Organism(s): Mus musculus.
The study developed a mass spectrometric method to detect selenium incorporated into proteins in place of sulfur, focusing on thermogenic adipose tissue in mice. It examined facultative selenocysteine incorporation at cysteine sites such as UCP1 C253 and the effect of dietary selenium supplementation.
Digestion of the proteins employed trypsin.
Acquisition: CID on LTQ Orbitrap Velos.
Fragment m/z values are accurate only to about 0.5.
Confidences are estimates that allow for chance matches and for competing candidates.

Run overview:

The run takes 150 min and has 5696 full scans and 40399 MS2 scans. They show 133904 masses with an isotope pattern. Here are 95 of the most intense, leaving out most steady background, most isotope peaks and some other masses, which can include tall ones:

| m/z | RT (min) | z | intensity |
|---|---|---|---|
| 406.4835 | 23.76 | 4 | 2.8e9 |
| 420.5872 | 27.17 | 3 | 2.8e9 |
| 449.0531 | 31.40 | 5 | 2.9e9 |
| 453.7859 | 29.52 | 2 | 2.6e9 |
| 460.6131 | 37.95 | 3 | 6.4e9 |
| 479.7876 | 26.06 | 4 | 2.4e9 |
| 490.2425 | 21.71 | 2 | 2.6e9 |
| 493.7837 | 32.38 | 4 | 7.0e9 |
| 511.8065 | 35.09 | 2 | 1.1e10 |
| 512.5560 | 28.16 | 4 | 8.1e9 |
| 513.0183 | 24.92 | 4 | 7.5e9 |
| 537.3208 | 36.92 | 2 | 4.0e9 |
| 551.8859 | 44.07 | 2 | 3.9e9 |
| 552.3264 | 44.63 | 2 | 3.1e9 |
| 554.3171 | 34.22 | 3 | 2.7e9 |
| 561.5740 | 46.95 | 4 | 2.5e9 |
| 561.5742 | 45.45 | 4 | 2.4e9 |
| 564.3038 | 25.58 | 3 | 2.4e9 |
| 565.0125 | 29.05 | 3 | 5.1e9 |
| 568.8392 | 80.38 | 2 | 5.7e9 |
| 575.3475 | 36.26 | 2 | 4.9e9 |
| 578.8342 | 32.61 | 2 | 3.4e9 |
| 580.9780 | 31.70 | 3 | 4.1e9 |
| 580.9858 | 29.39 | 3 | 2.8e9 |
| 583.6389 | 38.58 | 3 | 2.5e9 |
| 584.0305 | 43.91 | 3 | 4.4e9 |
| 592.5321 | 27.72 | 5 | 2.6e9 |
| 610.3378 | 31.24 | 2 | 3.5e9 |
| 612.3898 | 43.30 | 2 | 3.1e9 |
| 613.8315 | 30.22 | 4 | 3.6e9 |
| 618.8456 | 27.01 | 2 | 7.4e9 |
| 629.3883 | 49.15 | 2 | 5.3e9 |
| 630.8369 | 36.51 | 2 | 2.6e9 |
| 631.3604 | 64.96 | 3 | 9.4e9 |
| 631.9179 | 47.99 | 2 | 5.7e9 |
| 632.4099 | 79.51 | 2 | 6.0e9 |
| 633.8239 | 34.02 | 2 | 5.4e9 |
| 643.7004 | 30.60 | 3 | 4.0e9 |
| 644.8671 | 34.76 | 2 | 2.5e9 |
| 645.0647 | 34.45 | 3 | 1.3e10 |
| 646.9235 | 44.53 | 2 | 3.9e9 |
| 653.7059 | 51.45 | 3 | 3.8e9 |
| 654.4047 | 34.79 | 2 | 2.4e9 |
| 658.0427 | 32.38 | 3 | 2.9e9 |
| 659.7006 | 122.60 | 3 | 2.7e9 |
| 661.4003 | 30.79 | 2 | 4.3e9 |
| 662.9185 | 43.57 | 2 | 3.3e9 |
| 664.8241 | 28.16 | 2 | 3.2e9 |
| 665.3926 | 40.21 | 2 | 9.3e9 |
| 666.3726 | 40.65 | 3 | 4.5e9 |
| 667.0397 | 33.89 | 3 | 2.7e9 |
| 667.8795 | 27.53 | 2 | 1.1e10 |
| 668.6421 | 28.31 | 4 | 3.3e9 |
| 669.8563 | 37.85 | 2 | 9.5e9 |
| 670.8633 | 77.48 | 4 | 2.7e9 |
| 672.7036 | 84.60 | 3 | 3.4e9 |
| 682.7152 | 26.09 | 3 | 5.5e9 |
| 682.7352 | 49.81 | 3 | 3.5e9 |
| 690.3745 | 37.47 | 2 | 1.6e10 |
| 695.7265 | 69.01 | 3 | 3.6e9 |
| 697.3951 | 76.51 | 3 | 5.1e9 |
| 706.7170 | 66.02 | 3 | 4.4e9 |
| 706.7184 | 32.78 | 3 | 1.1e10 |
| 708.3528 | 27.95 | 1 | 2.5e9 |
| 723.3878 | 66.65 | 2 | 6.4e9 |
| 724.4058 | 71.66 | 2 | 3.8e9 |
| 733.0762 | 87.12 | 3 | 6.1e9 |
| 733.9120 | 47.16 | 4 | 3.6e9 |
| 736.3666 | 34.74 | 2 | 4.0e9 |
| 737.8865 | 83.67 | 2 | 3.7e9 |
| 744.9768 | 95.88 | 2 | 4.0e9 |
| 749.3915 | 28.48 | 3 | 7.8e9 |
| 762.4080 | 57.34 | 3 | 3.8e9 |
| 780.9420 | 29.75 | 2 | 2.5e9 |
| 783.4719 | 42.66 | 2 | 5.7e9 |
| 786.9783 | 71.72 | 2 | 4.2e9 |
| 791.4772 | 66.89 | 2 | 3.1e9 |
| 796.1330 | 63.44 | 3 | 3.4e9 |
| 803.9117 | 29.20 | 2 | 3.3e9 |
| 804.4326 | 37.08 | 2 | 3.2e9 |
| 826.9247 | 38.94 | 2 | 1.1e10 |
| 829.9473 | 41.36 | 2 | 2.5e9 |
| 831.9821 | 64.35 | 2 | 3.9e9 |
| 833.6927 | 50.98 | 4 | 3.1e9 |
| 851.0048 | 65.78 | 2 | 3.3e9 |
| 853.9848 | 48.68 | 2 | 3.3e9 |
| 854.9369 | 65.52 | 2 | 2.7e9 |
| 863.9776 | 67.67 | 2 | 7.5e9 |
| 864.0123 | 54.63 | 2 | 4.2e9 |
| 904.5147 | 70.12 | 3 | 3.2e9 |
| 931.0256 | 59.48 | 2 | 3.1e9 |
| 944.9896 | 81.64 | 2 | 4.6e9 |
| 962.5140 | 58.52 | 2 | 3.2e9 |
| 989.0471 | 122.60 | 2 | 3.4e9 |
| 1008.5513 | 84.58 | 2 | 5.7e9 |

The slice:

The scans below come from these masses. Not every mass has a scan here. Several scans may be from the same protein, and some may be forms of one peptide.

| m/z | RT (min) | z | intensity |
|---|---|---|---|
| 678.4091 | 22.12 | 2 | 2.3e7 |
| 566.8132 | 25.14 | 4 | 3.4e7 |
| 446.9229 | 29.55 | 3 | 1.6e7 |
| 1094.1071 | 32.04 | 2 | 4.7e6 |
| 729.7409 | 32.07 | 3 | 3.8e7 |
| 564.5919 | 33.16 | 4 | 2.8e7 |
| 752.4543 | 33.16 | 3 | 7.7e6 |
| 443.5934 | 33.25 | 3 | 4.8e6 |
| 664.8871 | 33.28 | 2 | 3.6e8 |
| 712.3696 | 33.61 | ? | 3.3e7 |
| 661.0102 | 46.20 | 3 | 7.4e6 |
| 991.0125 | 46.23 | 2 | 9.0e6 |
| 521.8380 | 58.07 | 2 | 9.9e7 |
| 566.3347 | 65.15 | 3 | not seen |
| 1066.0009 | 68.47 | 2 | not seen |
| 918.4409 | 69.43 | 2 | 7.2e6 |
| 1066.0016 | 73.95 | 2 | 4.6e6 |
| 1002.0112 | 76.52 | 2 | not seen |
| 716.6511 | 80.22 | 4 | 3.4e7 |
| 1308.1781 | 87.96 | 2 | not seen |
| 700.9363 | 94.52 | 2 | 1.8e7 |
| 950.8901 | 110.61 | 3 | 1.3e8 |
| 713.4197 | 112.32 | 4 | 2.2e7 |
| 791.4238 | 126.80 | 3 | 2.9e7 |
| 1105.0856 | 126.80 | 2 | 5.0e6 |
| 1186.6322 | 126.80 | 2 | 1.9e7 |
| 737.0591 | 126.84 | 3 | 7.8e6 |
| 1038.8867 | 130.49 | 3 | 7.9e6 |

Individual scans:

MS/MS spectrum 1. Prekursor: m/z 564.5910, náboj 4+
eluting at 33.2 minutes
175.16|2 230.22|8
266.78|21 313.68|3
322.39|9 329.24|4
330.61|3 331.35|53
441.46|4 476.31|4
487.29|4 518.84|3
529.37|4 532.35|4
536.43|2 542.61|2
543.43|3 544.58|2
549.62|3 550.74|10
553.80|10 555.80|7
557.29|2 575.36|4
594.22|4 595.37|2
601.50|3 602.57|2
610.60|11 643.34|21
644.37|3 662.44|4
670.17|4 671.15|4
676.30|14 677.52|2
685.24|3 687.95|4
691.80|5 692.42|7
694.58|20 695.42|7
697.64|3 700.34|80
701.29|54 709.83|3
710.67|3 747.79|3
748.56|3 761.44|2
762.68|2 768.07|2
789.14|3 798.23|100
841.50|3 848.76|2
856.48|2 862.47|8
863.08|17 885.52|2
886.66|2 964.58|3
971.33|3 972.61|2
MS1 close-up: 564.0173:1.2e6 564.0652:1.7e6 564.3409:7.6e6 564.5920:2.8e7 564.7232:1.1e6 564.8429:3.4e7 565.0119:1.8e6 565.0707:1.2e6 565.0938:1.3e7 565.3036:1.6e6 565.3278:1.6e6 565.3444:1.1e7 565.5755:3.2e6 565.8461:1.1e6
Likeliest peptide: [+229.1629]-VFVSVTK[+229.1629]YPDEK[+229.1629]R
Conf.: 99%
Source protein: Ceramide synthase 5 (Cers5, Q9D6K9)
Annotated peaks:
y1	175.16
y2^2	266.78
b1	329.24
y3^2	331.35
b2	476.31
y6^2	518.84
y2	532.35
b3	575.36
b7^2	610.60
y3-18 or y12^3	643.34
b4	662.44
b12^3	694.58
y7^2	697.64
b5	761.44
b10^2	798.23
b6 or b11^2	862.47

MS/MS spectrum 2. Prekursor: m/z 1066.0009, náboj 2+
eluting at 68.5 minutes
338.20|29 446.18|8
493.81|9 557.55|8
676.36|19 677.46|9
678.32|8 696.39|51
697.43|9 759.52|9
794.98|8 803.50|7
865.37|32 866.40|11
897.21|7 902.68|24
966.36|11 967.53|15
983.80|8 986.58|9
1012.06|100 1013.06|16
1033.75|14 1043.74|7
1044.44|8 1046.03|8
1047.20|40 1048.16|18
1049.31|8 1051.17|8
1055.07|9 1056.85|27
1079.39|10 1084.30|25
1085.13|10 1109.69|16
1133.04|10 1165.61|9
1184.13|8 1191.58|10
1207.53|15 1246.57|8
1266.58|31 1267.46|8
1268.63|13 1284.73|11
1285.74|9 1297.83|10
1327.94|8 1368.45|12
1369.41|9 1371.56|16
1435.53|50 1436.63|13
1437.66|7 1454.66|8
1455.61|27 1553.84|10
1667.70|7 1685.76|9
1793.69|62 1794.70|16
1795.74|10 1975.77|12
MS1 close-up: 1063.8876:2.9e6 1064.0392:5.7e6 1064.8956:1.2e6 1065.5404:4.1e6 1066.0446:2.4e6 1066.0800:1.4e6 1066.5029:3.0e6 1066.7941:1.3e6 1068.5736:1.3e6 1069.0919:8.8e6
Likeliest peptide: [+229.1629]-EYC[+125.0477]DTLQLDSGVDYR
Conf.: 90%
Source protein: AFG1-like ATPase (Afg1l, Q3V384)
Annotated peaks:
y2	338.20
y6	696.39
y6 isotope	697.43
b4	865.37
b4 isotope	866.40
b5	966.36
parent-18^2	1056.85
b6	1079.39
y10	1165.61
b7	1207.53
y11	1266.58
y11 isotope	1267.46
b9	1435.53
b9 isotope	1436.63
b13	1793.69
b13 isotope	1794.70

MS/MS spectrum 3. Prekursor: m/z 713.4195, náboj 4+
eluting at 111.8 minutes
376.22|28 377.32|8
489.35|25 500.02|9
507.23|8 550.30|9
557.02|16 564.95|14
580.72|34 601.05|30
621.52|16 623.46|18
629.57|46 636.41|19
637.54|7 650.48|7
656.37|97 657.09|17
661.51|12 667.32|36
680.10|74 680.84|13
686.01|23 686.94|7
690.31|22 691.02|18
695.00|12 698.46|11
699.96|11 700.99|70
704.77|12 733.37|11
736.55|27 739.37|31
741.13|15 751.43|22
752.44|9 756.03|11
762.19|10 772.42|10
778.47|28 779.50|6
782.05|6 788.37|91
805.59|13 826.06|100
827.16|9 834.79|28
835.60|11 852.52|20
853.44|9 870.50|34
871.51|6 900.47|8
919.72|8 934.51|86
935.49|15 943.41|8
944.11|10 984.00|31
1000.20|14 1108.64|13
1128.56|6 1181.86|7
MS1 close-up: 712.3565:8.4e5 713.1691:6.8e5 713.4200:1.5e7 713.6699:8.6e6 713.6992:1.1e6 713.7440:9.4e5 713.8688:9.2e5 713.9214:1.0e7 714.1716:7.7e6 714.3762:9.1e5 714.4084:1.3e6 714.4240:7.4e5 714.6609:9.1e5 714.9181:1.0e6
Likeliest peptide: [+229.1629]-VNDTIQIDLETGK[+229.1629]ITDFIK[+229.1629]
Conf.: 99%
Source protein: Small ribosomal subunit protein eS4 (Rps4x, P62702)
Annotated peaks:
y1	376.22
y1 isotope	377.32
y2	489.35
b9^2	621.52
y3	636.41
y3 isotope	637.54
b10^2	686.01
b11^2	736.55
y9^2	741.13
y4	751.43
y4 isotope	752.44
b12-18^2	756.03
b5	772.42
y10^2	805.59
y5	852.52
y5 isotope	853.44
b6	900.47
y12^2	919.72
b13-18^2	934.51
b14^2	1000.20
b8	1128.56
b17^2	1181.86

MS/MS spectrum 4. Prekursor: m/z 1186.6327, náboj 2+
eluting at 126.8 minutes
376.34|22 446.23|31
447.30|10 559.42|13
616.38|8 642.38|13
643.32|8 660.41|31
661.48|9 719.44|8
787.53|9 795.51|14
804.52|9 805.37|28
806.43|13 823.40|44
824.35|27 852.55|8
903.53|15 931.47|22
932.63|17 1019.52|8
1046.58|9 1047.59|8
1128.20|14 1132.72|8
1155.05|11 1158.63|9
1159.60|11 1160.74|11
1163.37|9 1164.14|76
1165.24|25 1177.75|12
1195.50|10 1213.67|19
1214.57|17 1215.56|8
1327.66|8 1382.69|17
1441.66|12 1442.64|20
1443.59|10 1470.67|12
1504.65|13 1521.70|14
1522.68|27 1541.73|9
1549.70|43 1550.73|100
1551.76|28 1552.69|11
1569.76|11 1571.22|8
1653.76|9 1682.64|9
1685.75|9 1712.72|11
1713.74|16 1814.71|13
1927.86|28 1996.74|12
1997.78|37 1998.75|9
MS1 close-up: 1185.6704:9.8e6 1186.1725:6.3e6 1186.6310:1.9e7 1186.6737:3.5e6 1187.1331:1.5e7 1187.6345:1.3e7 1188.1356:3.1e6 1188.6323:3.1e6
Likeliest peptide: [+229.1629]-TDITYPAGFMDVIS[+27.9949]IDK[+229.1629]
Conf.: 85%
Source protein: Small ribosomal subunit protein eS4 (Rps4x, P62702)
Annotated peaks:
y1	376.34
b2	446.23
b2 isotope	447.30
b3	559.42
b4-18	642.38
b4	660.41
b4 isotope	661.48
y4	719.44
a5	795.51
b5-18	805.37
b5-18 isotope	806.43
b5	823.40
b5 isotope	824.35
y6	931.47
y7	1046.58
y8-18	1159.60
b9	1195.50
b11	1441.66
b12-18	1522.68
y12	1549.70
b13	1653.76
y13	1712.72
b16	1996.74

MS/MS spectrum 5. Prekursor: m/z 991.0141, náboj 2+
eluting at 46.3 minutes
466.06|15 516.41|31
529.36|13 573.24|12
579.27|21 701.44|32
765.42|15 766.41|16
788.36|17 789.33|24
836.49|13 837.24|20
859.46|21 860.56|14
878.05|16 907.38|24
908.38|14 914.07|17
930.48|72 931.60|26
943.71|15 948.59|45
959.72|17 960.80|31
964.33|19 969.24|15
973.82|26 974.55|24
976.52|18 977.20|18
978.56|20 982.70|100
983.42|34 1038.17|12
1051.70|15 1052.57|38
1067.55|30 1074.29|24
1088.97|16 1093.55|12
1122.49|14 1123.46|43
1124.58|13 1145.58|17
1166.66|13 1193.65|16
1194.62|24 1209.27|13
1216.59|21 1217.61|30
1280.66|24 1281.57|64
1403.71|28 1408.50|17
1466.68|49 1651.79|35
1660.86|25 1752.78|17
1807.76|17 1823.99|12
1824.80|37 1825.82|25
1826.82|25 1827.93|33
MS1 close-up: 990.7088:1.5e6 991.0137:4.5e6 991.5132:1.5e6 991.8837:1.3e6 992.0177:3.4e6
Likeliest peptide: [+229.1629]-TGQGQSAAGSAAWSAVFR
Conf.: 99%
Source protein: Solute carrier family 25 member 32 (Slc25a32, Q8BMG8)
Annotated peaks:
b3	516.41
b4	573.24
y5	579.27
b5	701.44
y6	765.42
b6	788.36
y7	836.49
b7	859.46
b7 isotope	860.56
y8	907.38
y8 isotope	908.38
b8	930.48
b8 isotope	931.60
y9-18	976.52
y10	1051.70
y11	1122.49
b11	1145.58
y12	1193.65
b12	1216.59
y13	1280.66
y14	1408.50

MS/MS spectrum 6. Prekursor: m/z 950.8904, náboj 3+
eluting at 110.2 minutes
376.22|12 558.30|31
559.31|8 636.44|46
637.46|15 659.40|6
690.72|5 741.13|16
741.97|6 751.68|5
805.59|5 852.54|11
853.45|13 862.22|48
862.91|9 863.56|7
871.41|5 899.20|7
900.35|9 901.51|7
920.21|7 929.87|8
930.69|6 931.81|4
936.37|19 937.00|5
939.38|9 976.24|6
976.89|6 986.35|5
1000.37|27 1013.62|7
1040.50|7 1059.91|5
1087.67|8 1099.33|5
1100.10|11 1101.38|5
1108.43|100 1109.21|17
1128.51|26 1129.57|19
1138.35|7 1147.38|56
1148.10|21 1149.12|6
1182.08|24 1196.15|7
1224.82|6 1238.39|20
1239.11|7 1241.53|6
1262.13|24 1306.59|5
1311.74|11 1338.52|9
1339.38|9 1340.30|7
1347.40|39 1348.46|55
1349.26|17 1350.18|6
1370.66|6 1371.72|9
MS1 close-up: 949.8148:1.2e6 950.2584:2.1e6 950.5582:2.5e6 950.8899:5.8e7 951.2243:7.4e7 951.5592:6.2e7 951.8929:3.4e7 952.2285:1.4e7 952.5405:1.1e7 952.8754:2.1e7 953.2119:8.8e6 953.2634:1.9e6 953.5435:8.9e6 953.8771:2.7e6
Same neutral mass as scan 3, at another charge, but 2 min earlier. The peaks in common include that scan's b8, b14^2, b17^2, y1, y3, y5, y9^2 and y10^2.
Likeliest peptide: [+229.1629]-VNDTIQIDLETGK[+229.1629]ITDFIK[+229.1629]
Conf.: 99%
Source protein: Small ribosomal subunit protein eS4 (Rps4x, P62702)
Annotated peaks:
y1	376.22
b3	558.30
b3 isotope	559.31
y3	636.44
y3 isotope	637.46
b4	659.40
y9^2	741.13
y10^2	805.59
y5	852.54
y11^2	862.22
b6	900.35
y13^2	976.24
b14^2	1000.37
b7	1013.62
y15-18^2	1087.67
b16^2	1108.43
b8	1128.51
b8 isotope	1129.57
y16-18^2	1138.35
y16^2	1147.38
b17^2	1182.08
b18^2	1238.39
y18^2	1262.13
b10	1370.66

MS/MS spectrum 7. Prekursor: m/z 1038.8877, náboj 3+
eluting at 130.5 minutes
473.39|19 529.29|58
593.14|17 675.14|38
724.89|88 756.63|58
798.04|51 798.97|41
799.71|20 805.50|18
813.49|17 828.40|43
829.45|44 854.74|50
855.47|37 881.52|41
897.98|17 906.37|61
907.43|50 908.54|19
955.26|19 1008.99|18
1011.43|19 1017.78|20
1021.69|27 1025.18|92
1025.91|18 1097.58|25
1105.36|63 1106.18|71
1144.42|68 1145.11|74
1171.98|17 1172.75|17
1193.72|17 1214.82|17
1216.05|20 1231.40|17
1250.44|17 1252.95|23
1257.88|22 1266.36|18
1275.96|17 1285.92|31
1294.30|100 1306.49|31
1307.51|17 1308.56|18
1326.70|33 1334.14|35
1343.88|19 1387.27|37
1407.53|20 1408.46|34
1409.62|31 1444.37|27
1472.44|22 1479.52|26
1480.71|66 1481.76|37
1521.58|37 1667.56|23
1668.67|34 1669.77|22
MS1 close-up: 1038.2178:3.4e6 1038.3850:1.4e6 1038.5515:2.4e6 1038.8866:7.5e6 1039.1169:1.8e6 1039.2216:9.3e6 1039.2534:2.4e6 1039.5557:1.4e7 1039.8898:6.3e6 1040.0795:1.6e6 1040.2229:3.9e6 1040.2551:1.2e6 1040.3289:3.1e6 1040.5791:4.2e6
Likeliest peptide: [+229.1629]-IADIADK[+229.1629]YVFITGC[+125.0477]DTGFGNLAAR
Conf.: 99%
Source protein: Dehydrogenase/reductase SDR family member 9 (Dhrs9, Q58NB6)
Annotated peaks:
b3	529.29
b8^2	675.14
b10^2	798.04
y8	805.50
b6	828.40
b11^2	854.74
y9	906.37
y10	1021.69
b15^2	1105.36
y18^2	1144.42
y11-18	1231.40
b18^2	1257.88
b19^2	1285.92
y12	1306.49
y12 isotope	1307.51
y13	1407.53
y15	1667.56

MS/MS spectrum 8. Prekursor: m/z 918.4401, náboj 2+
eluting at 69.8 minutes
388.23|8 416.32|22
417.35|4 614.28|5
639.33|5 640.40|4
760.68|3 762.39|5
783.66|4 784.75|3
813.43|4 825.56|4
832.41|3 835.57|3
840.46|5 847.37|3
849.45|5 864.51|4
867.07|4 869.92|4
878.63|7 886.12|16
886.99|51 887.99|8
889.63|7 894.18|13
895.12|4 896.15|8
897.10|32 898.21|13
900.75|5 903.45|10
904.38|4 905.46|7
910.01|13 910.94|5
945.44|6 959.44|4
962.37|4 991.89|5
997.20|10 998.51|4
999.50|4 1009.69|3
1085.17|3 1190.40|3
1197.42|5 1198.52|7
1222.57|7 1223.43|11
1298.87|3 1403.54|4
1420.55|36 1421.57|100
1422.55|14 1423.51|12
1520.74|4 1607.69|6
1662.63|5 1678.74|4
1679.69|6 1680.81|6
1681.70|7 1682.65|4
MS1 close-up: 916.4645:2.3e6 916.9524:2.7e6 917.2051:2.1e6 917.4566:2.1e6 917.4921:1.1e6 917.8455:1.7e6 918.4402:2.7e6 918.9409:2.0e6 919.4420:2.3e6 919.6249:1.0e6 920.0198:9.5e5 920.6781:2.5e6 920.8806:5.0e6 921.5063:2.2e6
Likeliest peptide: [+229.1629]-WPTPEC[+125.0477]EMVAYR
Conf.: 90%
Source protein: Protein zyg-11 homolog B (Zyg11b, Q3UFS0)
Annotated peaks:
a1	388.23
b1	416.32
b1 isotope	417.35
b3	614.28
y5	639.33
b5	840.46
b7	1197.42
y9	1222.57
y11-17	1403.54
y11	1420.55

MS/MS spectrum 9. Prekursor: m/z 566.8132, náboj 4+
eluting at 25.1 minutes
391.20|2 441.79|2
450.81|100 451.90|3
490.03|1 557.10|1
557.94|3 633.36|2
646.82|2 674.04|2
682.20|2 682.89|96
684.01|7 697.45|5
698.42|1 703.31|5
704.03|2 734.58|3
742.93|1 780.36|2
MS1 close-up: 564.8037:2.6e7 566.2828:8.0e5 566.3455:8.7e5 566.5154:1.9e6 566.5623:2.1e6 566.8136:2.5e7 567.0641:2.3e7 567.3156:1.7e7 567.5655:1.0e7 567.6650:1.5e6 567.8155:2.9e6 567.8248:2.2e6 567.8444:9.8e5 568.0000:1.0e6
Likeliest peptide: [+229.1629]-MSQGFPSERDPSALK[+229.1629]R
Conf.: 90%
Source protein: Eukaryotic translation initiation factor 4 gamma 3 (Eif4g3, Q80XI3)
Annotated peaks:
y6^2	450.81
b10^2	682.89

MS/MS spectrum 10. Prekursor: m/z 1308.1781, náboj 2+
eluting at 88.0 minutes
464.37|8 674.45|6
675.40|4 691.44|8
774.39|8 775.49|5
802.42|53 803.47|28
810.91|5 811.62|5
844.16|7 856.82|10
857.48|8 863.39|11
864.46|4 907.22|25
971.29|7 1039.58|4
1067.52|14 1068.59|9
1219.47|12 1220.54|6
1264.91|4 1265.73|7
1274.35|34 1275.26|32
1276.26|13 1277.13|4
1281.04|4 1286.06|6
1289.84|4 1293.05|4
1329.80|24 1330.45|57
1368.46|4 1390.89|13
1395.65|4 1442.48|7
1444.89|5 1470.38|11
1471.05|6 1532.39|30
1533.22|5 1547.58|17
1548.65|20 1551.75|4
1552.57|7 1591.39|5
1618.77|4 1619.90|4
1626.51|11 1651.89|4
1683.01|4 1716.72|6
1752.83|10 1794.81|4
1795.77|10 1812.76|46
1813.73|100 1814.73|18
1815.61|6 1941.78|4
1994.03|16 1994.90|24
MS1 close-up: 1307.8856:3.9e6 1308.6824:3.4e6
Likeliest peptide: [+229.1629]-FSPLQPPAPSGSPSATPLEFDSR picked at isotope +1
Conf.: 90%
Source protein: Eukaryotic translation initiation factor 4 gamma 3 (Eif4g3, Q80XI3)
Annotated peaks:
b2	464.37
b4	674.45
b5	802.42
b5 isotope	803.47
y7	863.39
y7 isotope	864.46
y18^2	907.22
a8	1039.58
b8	1067.52
b8 isotope	1068.59
y11	1219.47
y11 isotope	1220.54
b12	1395.65
y15	1547.58
y15 isotope	1548.65
a14	1551.75
y16	1618.77
y16 isotope	1619.90
y18-18	1794.81
y18-17	1795.77
y18	1812.76

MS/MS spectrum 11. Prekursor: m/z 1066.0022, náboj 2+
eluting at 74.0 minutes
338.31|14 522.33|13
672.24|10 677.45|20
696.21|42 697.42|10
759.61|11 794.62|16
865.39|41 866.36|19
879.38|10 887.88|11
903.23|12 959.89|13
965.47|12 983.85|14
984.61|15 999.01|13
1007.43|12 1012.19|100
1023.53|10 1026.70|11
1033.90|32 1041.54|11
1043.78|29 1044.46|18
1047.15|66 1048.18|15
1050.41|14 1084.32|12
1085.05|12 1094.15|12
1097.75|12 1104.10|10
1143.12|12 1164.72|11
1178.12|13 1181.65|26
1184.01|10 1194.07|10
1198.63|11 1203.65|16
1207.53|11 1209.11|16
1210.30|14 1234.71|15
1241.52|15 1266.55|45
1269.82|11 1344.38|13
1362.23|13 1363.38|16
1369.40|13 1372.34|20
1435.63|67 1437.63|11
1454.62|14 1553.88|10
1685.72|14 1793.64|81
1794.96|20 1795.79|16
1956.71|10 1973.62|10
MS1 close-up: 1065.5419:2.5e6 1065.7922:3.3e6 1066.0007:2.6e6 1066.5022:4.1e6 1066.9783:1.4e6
Same precursor as scan 2, but 6 min later. Shared peaks include scan 2's b4, b7, b9, b13, y2, y6 and y11.
Likeliest peptide: [+229.1629]-EYC[+125.0477]DTLQLDSGVDYR
Conf.: 90%
Source protein: AFG1-like ATPase (Afg1l, Q3V384)
Annotated peaks:
y2	338.31
b2	522.33
y6	696.21
b4	865.39
b4 isotope	866.36
b7	1207.53
y11	1266.55
b9	1435.63
b13	1793.64
b14	1956.71

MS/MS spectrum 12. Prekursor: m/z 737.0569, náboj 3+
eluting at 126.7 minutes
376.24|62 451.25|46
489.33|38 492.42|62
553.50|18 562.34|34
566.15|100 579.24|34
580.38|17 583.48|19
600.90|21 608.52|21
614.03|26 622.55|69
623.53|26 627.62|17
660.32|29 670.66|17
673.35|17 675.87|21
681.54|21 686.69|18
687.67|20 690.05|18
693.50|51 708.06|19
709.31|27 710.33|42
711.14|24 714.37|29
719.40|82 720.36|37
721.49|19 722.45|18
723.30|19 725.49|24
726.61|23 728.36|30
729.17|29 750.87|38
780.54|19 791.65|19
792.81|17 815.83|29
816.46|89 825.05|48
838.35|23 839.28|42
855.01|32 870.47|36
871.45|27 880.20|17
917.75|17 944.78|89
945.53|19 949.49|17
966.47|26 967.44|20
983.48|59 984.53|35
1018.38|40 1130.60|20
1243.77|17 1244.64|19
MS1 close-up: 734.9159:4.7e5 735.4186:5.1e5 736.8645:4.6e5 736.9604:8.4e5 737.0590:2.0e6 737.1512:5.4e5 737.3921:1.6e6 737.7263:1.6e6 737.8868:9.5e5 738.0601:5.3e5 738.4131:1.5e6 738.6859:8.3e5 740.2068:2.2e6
Likeliest peptide: [+229.1629]-DVSEPIIFLQQMQEFR
Conf.: 99%
Source protein: E3 ubiquitin-protein ligase TRIM13 (Trim13, Q9CYB0)
Annotated peaks:
y3	451.25
b8^2	566.15
y4	579.24
y4 isotope	580.38
y9^2	614.03
b9^2	622.55
b4	660.32
y10^2	670.66
b10^2	686.69
y5	710.33
y5 isotope	711.14
b11^2	750.87
b12^2	815.83
y6	838.35
b6	870.47
b13^2	880.20
b14^2	944.78
y7	966.47
y7 isotope	967.44
b7	983.48
b7 isotope	984.53
b15^2	1018.38
b8	1130.60
b9	1243.77

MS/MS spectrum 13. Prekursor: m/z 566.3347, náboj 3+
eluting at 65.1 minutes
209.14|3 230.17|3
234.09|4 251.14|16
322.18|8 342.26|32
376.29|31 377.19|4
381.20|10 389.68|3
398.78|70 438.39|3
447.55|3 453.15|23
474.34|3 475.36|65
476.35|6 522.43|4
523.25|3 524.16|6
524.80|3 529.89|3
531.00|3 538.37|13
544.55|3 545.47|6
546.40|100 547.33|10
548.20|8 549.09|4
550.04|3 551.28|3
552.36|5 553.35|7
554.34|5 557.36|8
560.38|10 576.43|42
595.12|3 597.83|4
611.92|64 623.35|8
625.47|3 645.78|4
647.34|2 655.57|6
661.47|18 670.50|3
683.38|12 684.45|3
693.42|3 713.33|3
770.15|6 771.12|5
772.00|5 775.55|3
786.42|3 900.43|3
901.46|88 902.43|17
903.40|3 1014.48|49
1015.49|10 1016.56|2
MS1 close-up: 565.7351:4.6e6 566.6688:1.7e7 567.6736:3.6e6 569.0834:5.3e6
Likeliest peptide: [+229.1629]-FFVYDLHAVK[+229.1629]
Conf.: 99%
Source protein: Ubiquitin-associated domain-containing protein 2 (Ubac2, Q8R1K1)
Annotated peaks:
y4^2	342.26
y1	376.29
y5^2	398.78
y2	475.36
y2 isotope	476.35
y3	546.40
y3 isotope	547.33
parent-18^3	560.38
b7^2	576.43
b8^2	611.92
b3	623.35
b9^2	661.47
y4	683.38
y4 isotope	684.45
b4	786.42
b5	901.46
b5 isotope	902.43
b6	1014.48
b6 isotope	1015.49

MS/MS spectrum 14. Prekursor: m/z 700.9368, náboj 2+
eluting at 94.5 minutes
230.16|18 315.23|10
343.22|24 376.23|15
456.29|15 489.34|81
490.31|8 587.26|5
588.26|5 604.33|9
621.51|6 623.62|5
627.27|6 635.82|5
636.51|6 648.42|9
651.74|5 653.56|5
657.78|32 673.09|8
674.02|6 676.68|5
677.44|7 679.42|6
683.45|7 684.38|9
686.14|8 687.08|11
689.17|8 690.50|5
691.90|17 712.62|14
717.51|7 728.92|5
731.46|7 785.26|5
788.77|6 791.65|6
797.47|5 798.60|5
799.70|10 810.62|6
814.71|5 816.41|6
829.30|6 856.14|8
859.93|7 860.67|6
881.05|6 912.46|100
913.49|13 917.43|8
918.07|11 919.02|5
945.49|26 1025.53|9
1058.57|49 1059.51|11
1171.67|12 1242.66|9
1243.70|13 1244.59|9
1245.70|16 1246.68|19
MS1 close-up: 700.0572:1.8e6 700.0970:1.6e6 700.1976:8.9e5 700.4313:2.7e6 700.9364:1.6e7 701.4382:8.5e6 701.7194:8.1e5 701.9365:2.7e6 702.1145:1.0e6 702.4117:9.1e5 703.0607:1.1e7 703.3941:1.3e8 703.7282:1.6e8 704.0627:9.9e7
Likeliest peptide: [+229.1629]-IIC[+125.0477]LDLK[+229.1629]
Conf.: 99%
Source protein: Ubiquitin-associated domain-containing protein 2 (Ubac2, Q8R1K1)
Annotated peaks:
a1	315.23
b1	343.22
y1	376.23
b2	456.29
y2	489.34
y2 isotope	490.31
y3-17	587.26
y3	604.33
b3	684.38
parent-18^2	691.90
y4	717.51
b4	797.47
b5	912.46
b5 isotope	913.49
y5	945.49
b6	1025.53
y6	1058.57
y6 isotope	1059.51

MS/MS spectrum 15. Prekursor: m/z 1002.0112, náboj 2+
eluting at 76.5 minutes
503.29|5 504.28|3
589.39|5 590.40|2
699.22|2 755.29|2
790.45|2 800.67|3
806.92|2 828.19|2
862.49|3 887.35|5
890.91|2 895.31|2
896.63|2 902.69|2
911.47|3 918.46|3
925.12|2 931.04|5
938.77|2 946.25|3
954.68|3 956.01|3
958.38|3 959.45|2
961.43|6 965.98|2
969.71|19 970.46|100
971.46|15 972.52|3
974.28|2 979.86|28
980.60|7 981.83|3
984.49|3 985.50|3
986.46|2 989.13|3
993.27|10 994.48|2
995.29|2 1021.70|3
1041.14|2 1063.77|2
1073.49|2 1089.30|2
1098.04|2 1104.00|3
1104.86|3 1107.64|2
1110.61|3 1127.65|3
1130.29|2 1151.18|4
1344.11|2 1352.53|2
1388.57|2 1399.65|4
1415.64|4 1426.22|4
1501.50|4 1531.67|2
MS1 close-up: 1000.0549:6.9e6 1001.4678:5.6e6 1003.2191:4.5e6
Likeliest peptide: unidentified

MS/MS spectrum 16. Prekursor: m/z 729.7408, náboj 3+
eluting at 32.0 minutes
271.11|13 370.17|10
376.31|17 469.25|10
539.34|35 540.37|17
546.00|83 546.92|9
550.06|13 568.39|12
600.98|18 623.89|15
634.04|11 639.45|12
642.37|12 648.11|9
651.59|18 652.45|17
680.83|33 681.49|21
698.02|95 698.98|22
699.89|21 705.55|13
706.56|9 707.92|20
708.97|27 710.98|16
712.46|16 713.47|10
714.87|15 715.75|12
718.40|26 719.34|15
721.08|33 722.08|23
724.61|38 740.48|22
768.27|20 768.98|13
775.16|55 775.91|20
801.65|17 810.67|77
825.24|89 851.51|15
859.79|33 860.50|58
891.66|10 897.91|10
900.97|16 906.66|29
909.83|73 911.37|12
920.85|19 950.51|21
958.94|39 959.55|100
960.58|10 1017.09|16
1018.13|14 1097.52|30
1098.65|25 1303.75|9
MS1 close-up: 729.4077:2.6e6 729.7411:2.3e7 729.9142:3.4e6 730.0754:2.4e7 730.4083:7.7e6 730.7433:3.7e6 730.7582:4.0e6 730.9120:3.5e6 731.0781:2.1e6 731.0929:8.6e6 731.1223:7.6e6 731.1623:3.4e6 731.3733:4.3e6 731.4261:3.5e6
Likeliest peptide: NGVVVVATSNRPPEDLYK[+229.1629]
Conf.: 99%
Source protein: AFG1-like ATPase (Afg1l, Q3V384)
Annotated peaks:
b3	271.11
b4	370.17
y1	376.31
b5	469.25
y2	539.34
y7^2	546.00
b6	568.39
y8^2	623.89
b7	639.45
y9^2	680.83
b14^2	710.98
a8	712.46
y10^2	724.61
b8	740.48
b15^2	768.27
y11^2	775.16
y12^2	810.67
b16^2	825.24
y13^2	859.79
b17^2	906.66
y14^2	909.83
y15^2	958.94
b11	1097.52
b11 isotope	1098.65

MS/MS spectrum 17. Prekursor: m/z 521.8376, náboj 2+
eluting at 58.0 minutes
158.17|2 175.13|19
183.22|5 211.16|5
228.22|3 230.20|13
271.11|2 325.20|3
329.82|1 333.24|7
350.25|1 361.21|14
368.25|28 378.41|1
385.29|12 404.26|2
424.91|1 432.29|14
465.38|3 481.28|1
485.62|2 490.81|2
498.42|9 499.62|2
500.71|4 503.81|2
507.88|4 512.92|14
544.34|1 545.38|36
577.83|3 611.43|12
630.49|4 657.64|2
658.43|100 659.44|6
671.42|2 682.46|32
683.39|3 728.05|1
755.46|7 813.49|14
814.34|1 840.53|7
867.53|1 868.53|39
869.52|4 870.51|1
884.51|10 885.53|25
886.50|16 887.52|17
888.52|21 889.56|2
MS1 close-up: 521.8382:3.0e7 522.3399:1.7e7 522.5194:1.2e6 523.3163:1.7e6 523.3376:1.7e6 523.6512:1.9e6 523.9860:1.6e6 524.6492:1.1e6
Likeliest peptide: [+229.1629]-MALLPLR
Conf.: 99%
Source protein: Actin-related protein 2/3 complex subunit 3 (Arpc3, Q9JM76)
Annotated peaks:
y1	175.13
a1	333.24
b1	361.21
y3-17	368.25
y3	385.29
b2	432.29
y4	498.42
parent-18^2	512.92
b3	545.38
y5	611.43
a4	630.49
b4	658.43
b4 isotope	659.44
y6	682.46
y6 isotope	683.39
b5	755.46
a6	840.53
b6	868.53
b6 isotope	869.52

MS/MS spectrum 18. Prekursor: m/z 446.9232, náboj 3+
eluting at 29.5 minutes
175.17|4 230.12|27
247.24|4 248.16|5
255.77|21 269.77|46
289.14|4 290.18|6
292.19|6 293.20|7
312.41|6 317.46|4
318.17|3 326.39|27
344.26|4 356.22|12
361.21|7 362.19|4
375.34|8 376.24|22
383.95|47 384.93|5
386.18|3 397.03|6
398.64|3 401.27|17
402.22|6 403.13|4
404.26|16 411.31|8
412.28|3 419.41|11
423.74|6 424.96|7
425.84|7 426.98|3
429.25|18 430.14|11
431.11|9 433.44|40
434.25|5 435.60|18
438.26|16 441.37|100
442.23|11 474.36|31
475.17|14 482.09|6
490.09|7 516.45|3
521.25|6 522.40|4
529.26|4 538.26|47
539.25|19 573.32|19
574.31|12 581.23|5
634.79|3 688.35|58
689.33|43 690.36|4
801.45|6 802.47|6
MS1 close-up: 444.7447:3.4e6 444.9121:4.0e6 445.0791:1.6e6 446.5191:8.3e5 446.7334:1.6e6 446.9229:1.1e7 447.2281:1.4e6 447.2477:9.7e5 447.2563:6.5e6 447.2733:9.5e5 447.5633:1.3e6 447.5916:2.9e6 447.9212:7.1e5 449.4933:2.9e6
Likeliest peptide: [+229.1629]-GNHLDVLWR
Conf.: 99%
Source protein: Toll-like receptor 7 (Tlr7, P58681)
Annotated peaks:
y1	175.17
b3^2	269.77
b4^2	326.39
y2	361.21
b5^2	383.95
b2 or y6^2	401.27
b6^2	433.44
y3	474.36
b3-17	521.25
b3	538.26
b3 isotope	539.25
y4	573.32
y5	688.35
y6	801.45

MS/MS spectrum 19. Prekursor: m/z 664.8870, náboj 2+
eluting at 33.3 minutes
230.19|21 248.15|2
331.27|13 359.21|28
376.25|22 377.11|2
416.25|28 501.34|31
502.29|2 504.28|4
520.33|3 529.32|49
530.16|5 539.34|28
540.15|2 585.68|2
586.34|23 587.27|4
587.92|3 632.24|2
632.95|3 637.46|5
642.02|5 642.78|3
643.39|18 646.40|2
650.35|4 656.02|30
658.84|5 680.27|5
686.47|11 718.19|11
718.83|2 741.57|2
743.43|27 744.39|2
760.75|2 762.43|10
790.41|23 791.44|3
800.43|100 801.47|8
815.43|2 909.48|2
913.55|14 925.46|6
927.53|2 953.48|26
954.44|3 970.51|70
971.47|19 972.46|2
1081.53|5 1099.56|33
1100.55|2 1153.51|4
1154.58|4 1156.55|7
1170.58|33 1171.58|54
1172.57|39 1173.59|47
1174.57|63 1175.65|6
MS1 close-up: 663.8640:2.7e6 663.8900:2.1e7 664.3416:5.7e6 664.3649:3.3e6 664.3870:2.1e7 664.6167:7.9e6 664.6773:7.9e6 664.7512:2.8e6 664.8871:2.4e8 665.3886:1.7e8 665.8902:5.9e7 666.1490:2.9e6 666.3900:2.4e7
Likeliest peptide: [+229.1629]-EGIGGFYK[+229.1629]
Conf.: 99%
Source protein: Solute carrier family 25 member 32 (Slc25a32, Q8BMG8)
Annotated peaks:
a1	331.27
b1	359.21
y1	376.25
y1 isotope	377.11
b2	416.25
a3	501.34
b3	529.32
b3 isotope	530.16
y2	539.34
y2 isotope	540.15
b4	586.34
b4 isotope	587.27
b5	643.39
parent-18^2	656.02
y3	686.47
y4	743.43
y4 isotope	744.39
a6	762.43
b6	790.41
b6 isotope	791.44
y5	800.43
y5 isotope	801.47
y6	913.55
a7	925.46
b7	953.48
b7 isotope	954.44
y7	970.51
y7 isotope	971.47

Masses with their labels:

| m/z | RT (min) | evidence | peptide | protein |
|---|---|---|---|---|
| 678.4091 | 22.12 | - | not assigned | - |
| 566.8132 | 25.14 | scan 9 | [+229.1629]-MSQGFPSERDPSALK[+229.1629]R | Eif4g3 |
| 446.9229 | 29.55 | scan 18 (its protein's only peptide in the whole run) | [+229.1629]-GNHLDVLWR | Tlr7 (rests on one peptide) |
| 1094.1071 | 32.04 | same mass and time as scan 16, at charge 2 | NGVVVVATSNRPPEDLYK[+229.1629] | Afg1l |
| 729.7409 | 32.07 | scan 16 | NGVVVVATSNRPPEDLYK[+229.1629] | Afg1l |
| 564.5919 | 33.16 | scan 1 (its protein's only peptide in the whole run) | [+229.1629]-VFVSVTK[+229.1629]YPDEK[+229.1629]R | Cers5 (rests on one peptide) |
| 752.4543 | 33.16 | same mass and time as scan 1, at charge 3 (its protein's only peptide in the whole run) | [+229.1629]-VFVSVTK[+229.1629]YPDEK[+229.1629]R | Cers5 (rests on one peptide) |
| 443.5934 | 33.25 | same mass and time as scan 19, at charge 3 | [+229.1629]-EGIGGFYK[+229.1629] | Slc25a32 |
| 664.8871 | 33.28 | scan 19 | [+229.1629]-EGIGGFYK[+229.1629] | Slc25a32 |
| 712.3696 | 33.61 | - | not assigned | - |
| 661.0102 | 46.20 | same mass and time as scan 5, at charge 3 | [+229.1629]-TGQGQSAAGSAAWSAVFR | Slc25a32 |
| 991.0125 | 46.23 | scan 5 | [+229.1629]-TGQGQSAAGSAAWSAVFR | Slc25a32 |
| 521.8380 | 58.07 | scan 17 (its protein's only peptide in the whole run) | [+229.1629]-MALLPLR | Arpc3 (rests on one peptide) |
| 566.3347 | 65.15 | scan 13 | [+229.1629]-FFVYDLHAVK[+229.1629] | Ubac2 |
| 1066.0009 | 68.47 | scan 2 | [+229.1629]-EYC[+125.0477]DTLQLDSGVDYR | Afg1l |
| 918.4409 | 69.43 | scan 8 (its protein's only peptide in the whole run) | [+229.1629]-WPTPEC[+125.0477]EMVAYR | Zyg11b (rests on one peptide) |
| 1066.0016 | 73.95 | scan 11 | [+229.1629]-EYC[+125.0477]DTLQLDSGVDYR | Afg1l |
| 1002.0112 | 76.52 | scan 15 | not assigned | - |
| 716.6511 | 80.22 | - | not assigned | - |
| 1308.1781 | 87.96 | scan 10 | [+229.1629]-FSPLQPPAPSGSPSATPLEFDSR picked at isotope +1 | Eif4g3 |
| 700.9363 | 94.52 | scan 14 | [+229.1629]-IIC[+125.0477]LDLK[+229.1629] | Ubac2 |
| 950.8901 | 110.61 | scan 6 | [+229.1629]-VNDTIQIDLETGK[+229.1629]ITDFIK[+229.1629] | Rps4x |
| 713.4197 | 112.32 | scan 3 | [+229.1629]-VNDTIQIDLETGK[+229.1629]ITDFIK[+229.1629] | Rps4x |
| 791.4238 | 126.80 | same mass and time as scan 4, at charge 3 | [+229.1629]-TDITYPAGFMDVIS[+27.9949]IDK[+229.1629] | Rps4x |
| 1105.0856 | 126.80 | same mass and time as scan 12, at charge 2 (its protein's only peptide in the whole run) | [+229.1629]-DVSEPIIFLQQMQEFR | Trim13 (rests on one peptide) |
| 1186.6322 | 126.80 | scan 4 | [+229.1629]-TDITYPAGFMDVIS[+27.9949]IDK[+229.1629] | Rps4x |
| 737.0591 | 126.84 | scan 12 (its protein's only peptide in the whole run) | [+229.1629]-DVSEPIIFLQQMQEFR | Trim13 (rests on one peptide) |
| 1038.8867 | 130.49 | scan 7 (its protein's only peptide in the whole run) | [+229.1629]-IADIADK[+229.1629]YVFITGC[+125.0477]DTGFGNLAAR | Dhrs9 (rests on one peptide) |

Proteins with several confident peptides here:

- Scans 2, 11 and 16: 2 peptides of AFG1-like ATPase (Afg1l, Q3V384). These scans cover residues 236-253 and 270-284 of its 480 residues.
- Scans 3, 4 and 6: 2 peptides of Small ribosomal subunit protein eS4 (Rps4x, P62702). These scans cover residues 78-94 and 156-174 of its 263 residues.
- Scans 5 and 19: 2 peptides of Solute carrier family 25 member 32 (Slc25a32, Q8BMG8). These scans cover residues 2-19 and 273-280 of its 316 residues.
- Scans 9 and 10: 2 peptides of Eukaryotic translation initiation factor 4 gamma 3 (Eif4g3, Q80XI3). These scans cover residues 543-558 and 1096-1118 of its 1579 residues.
- Scans 13 and 14: 2 peptides of Ubiquitin-associated domain-containing protein 2 (Ubac2, Q8R1K1). These scans cover residues 40-49 and 62-68 of its 345 residues.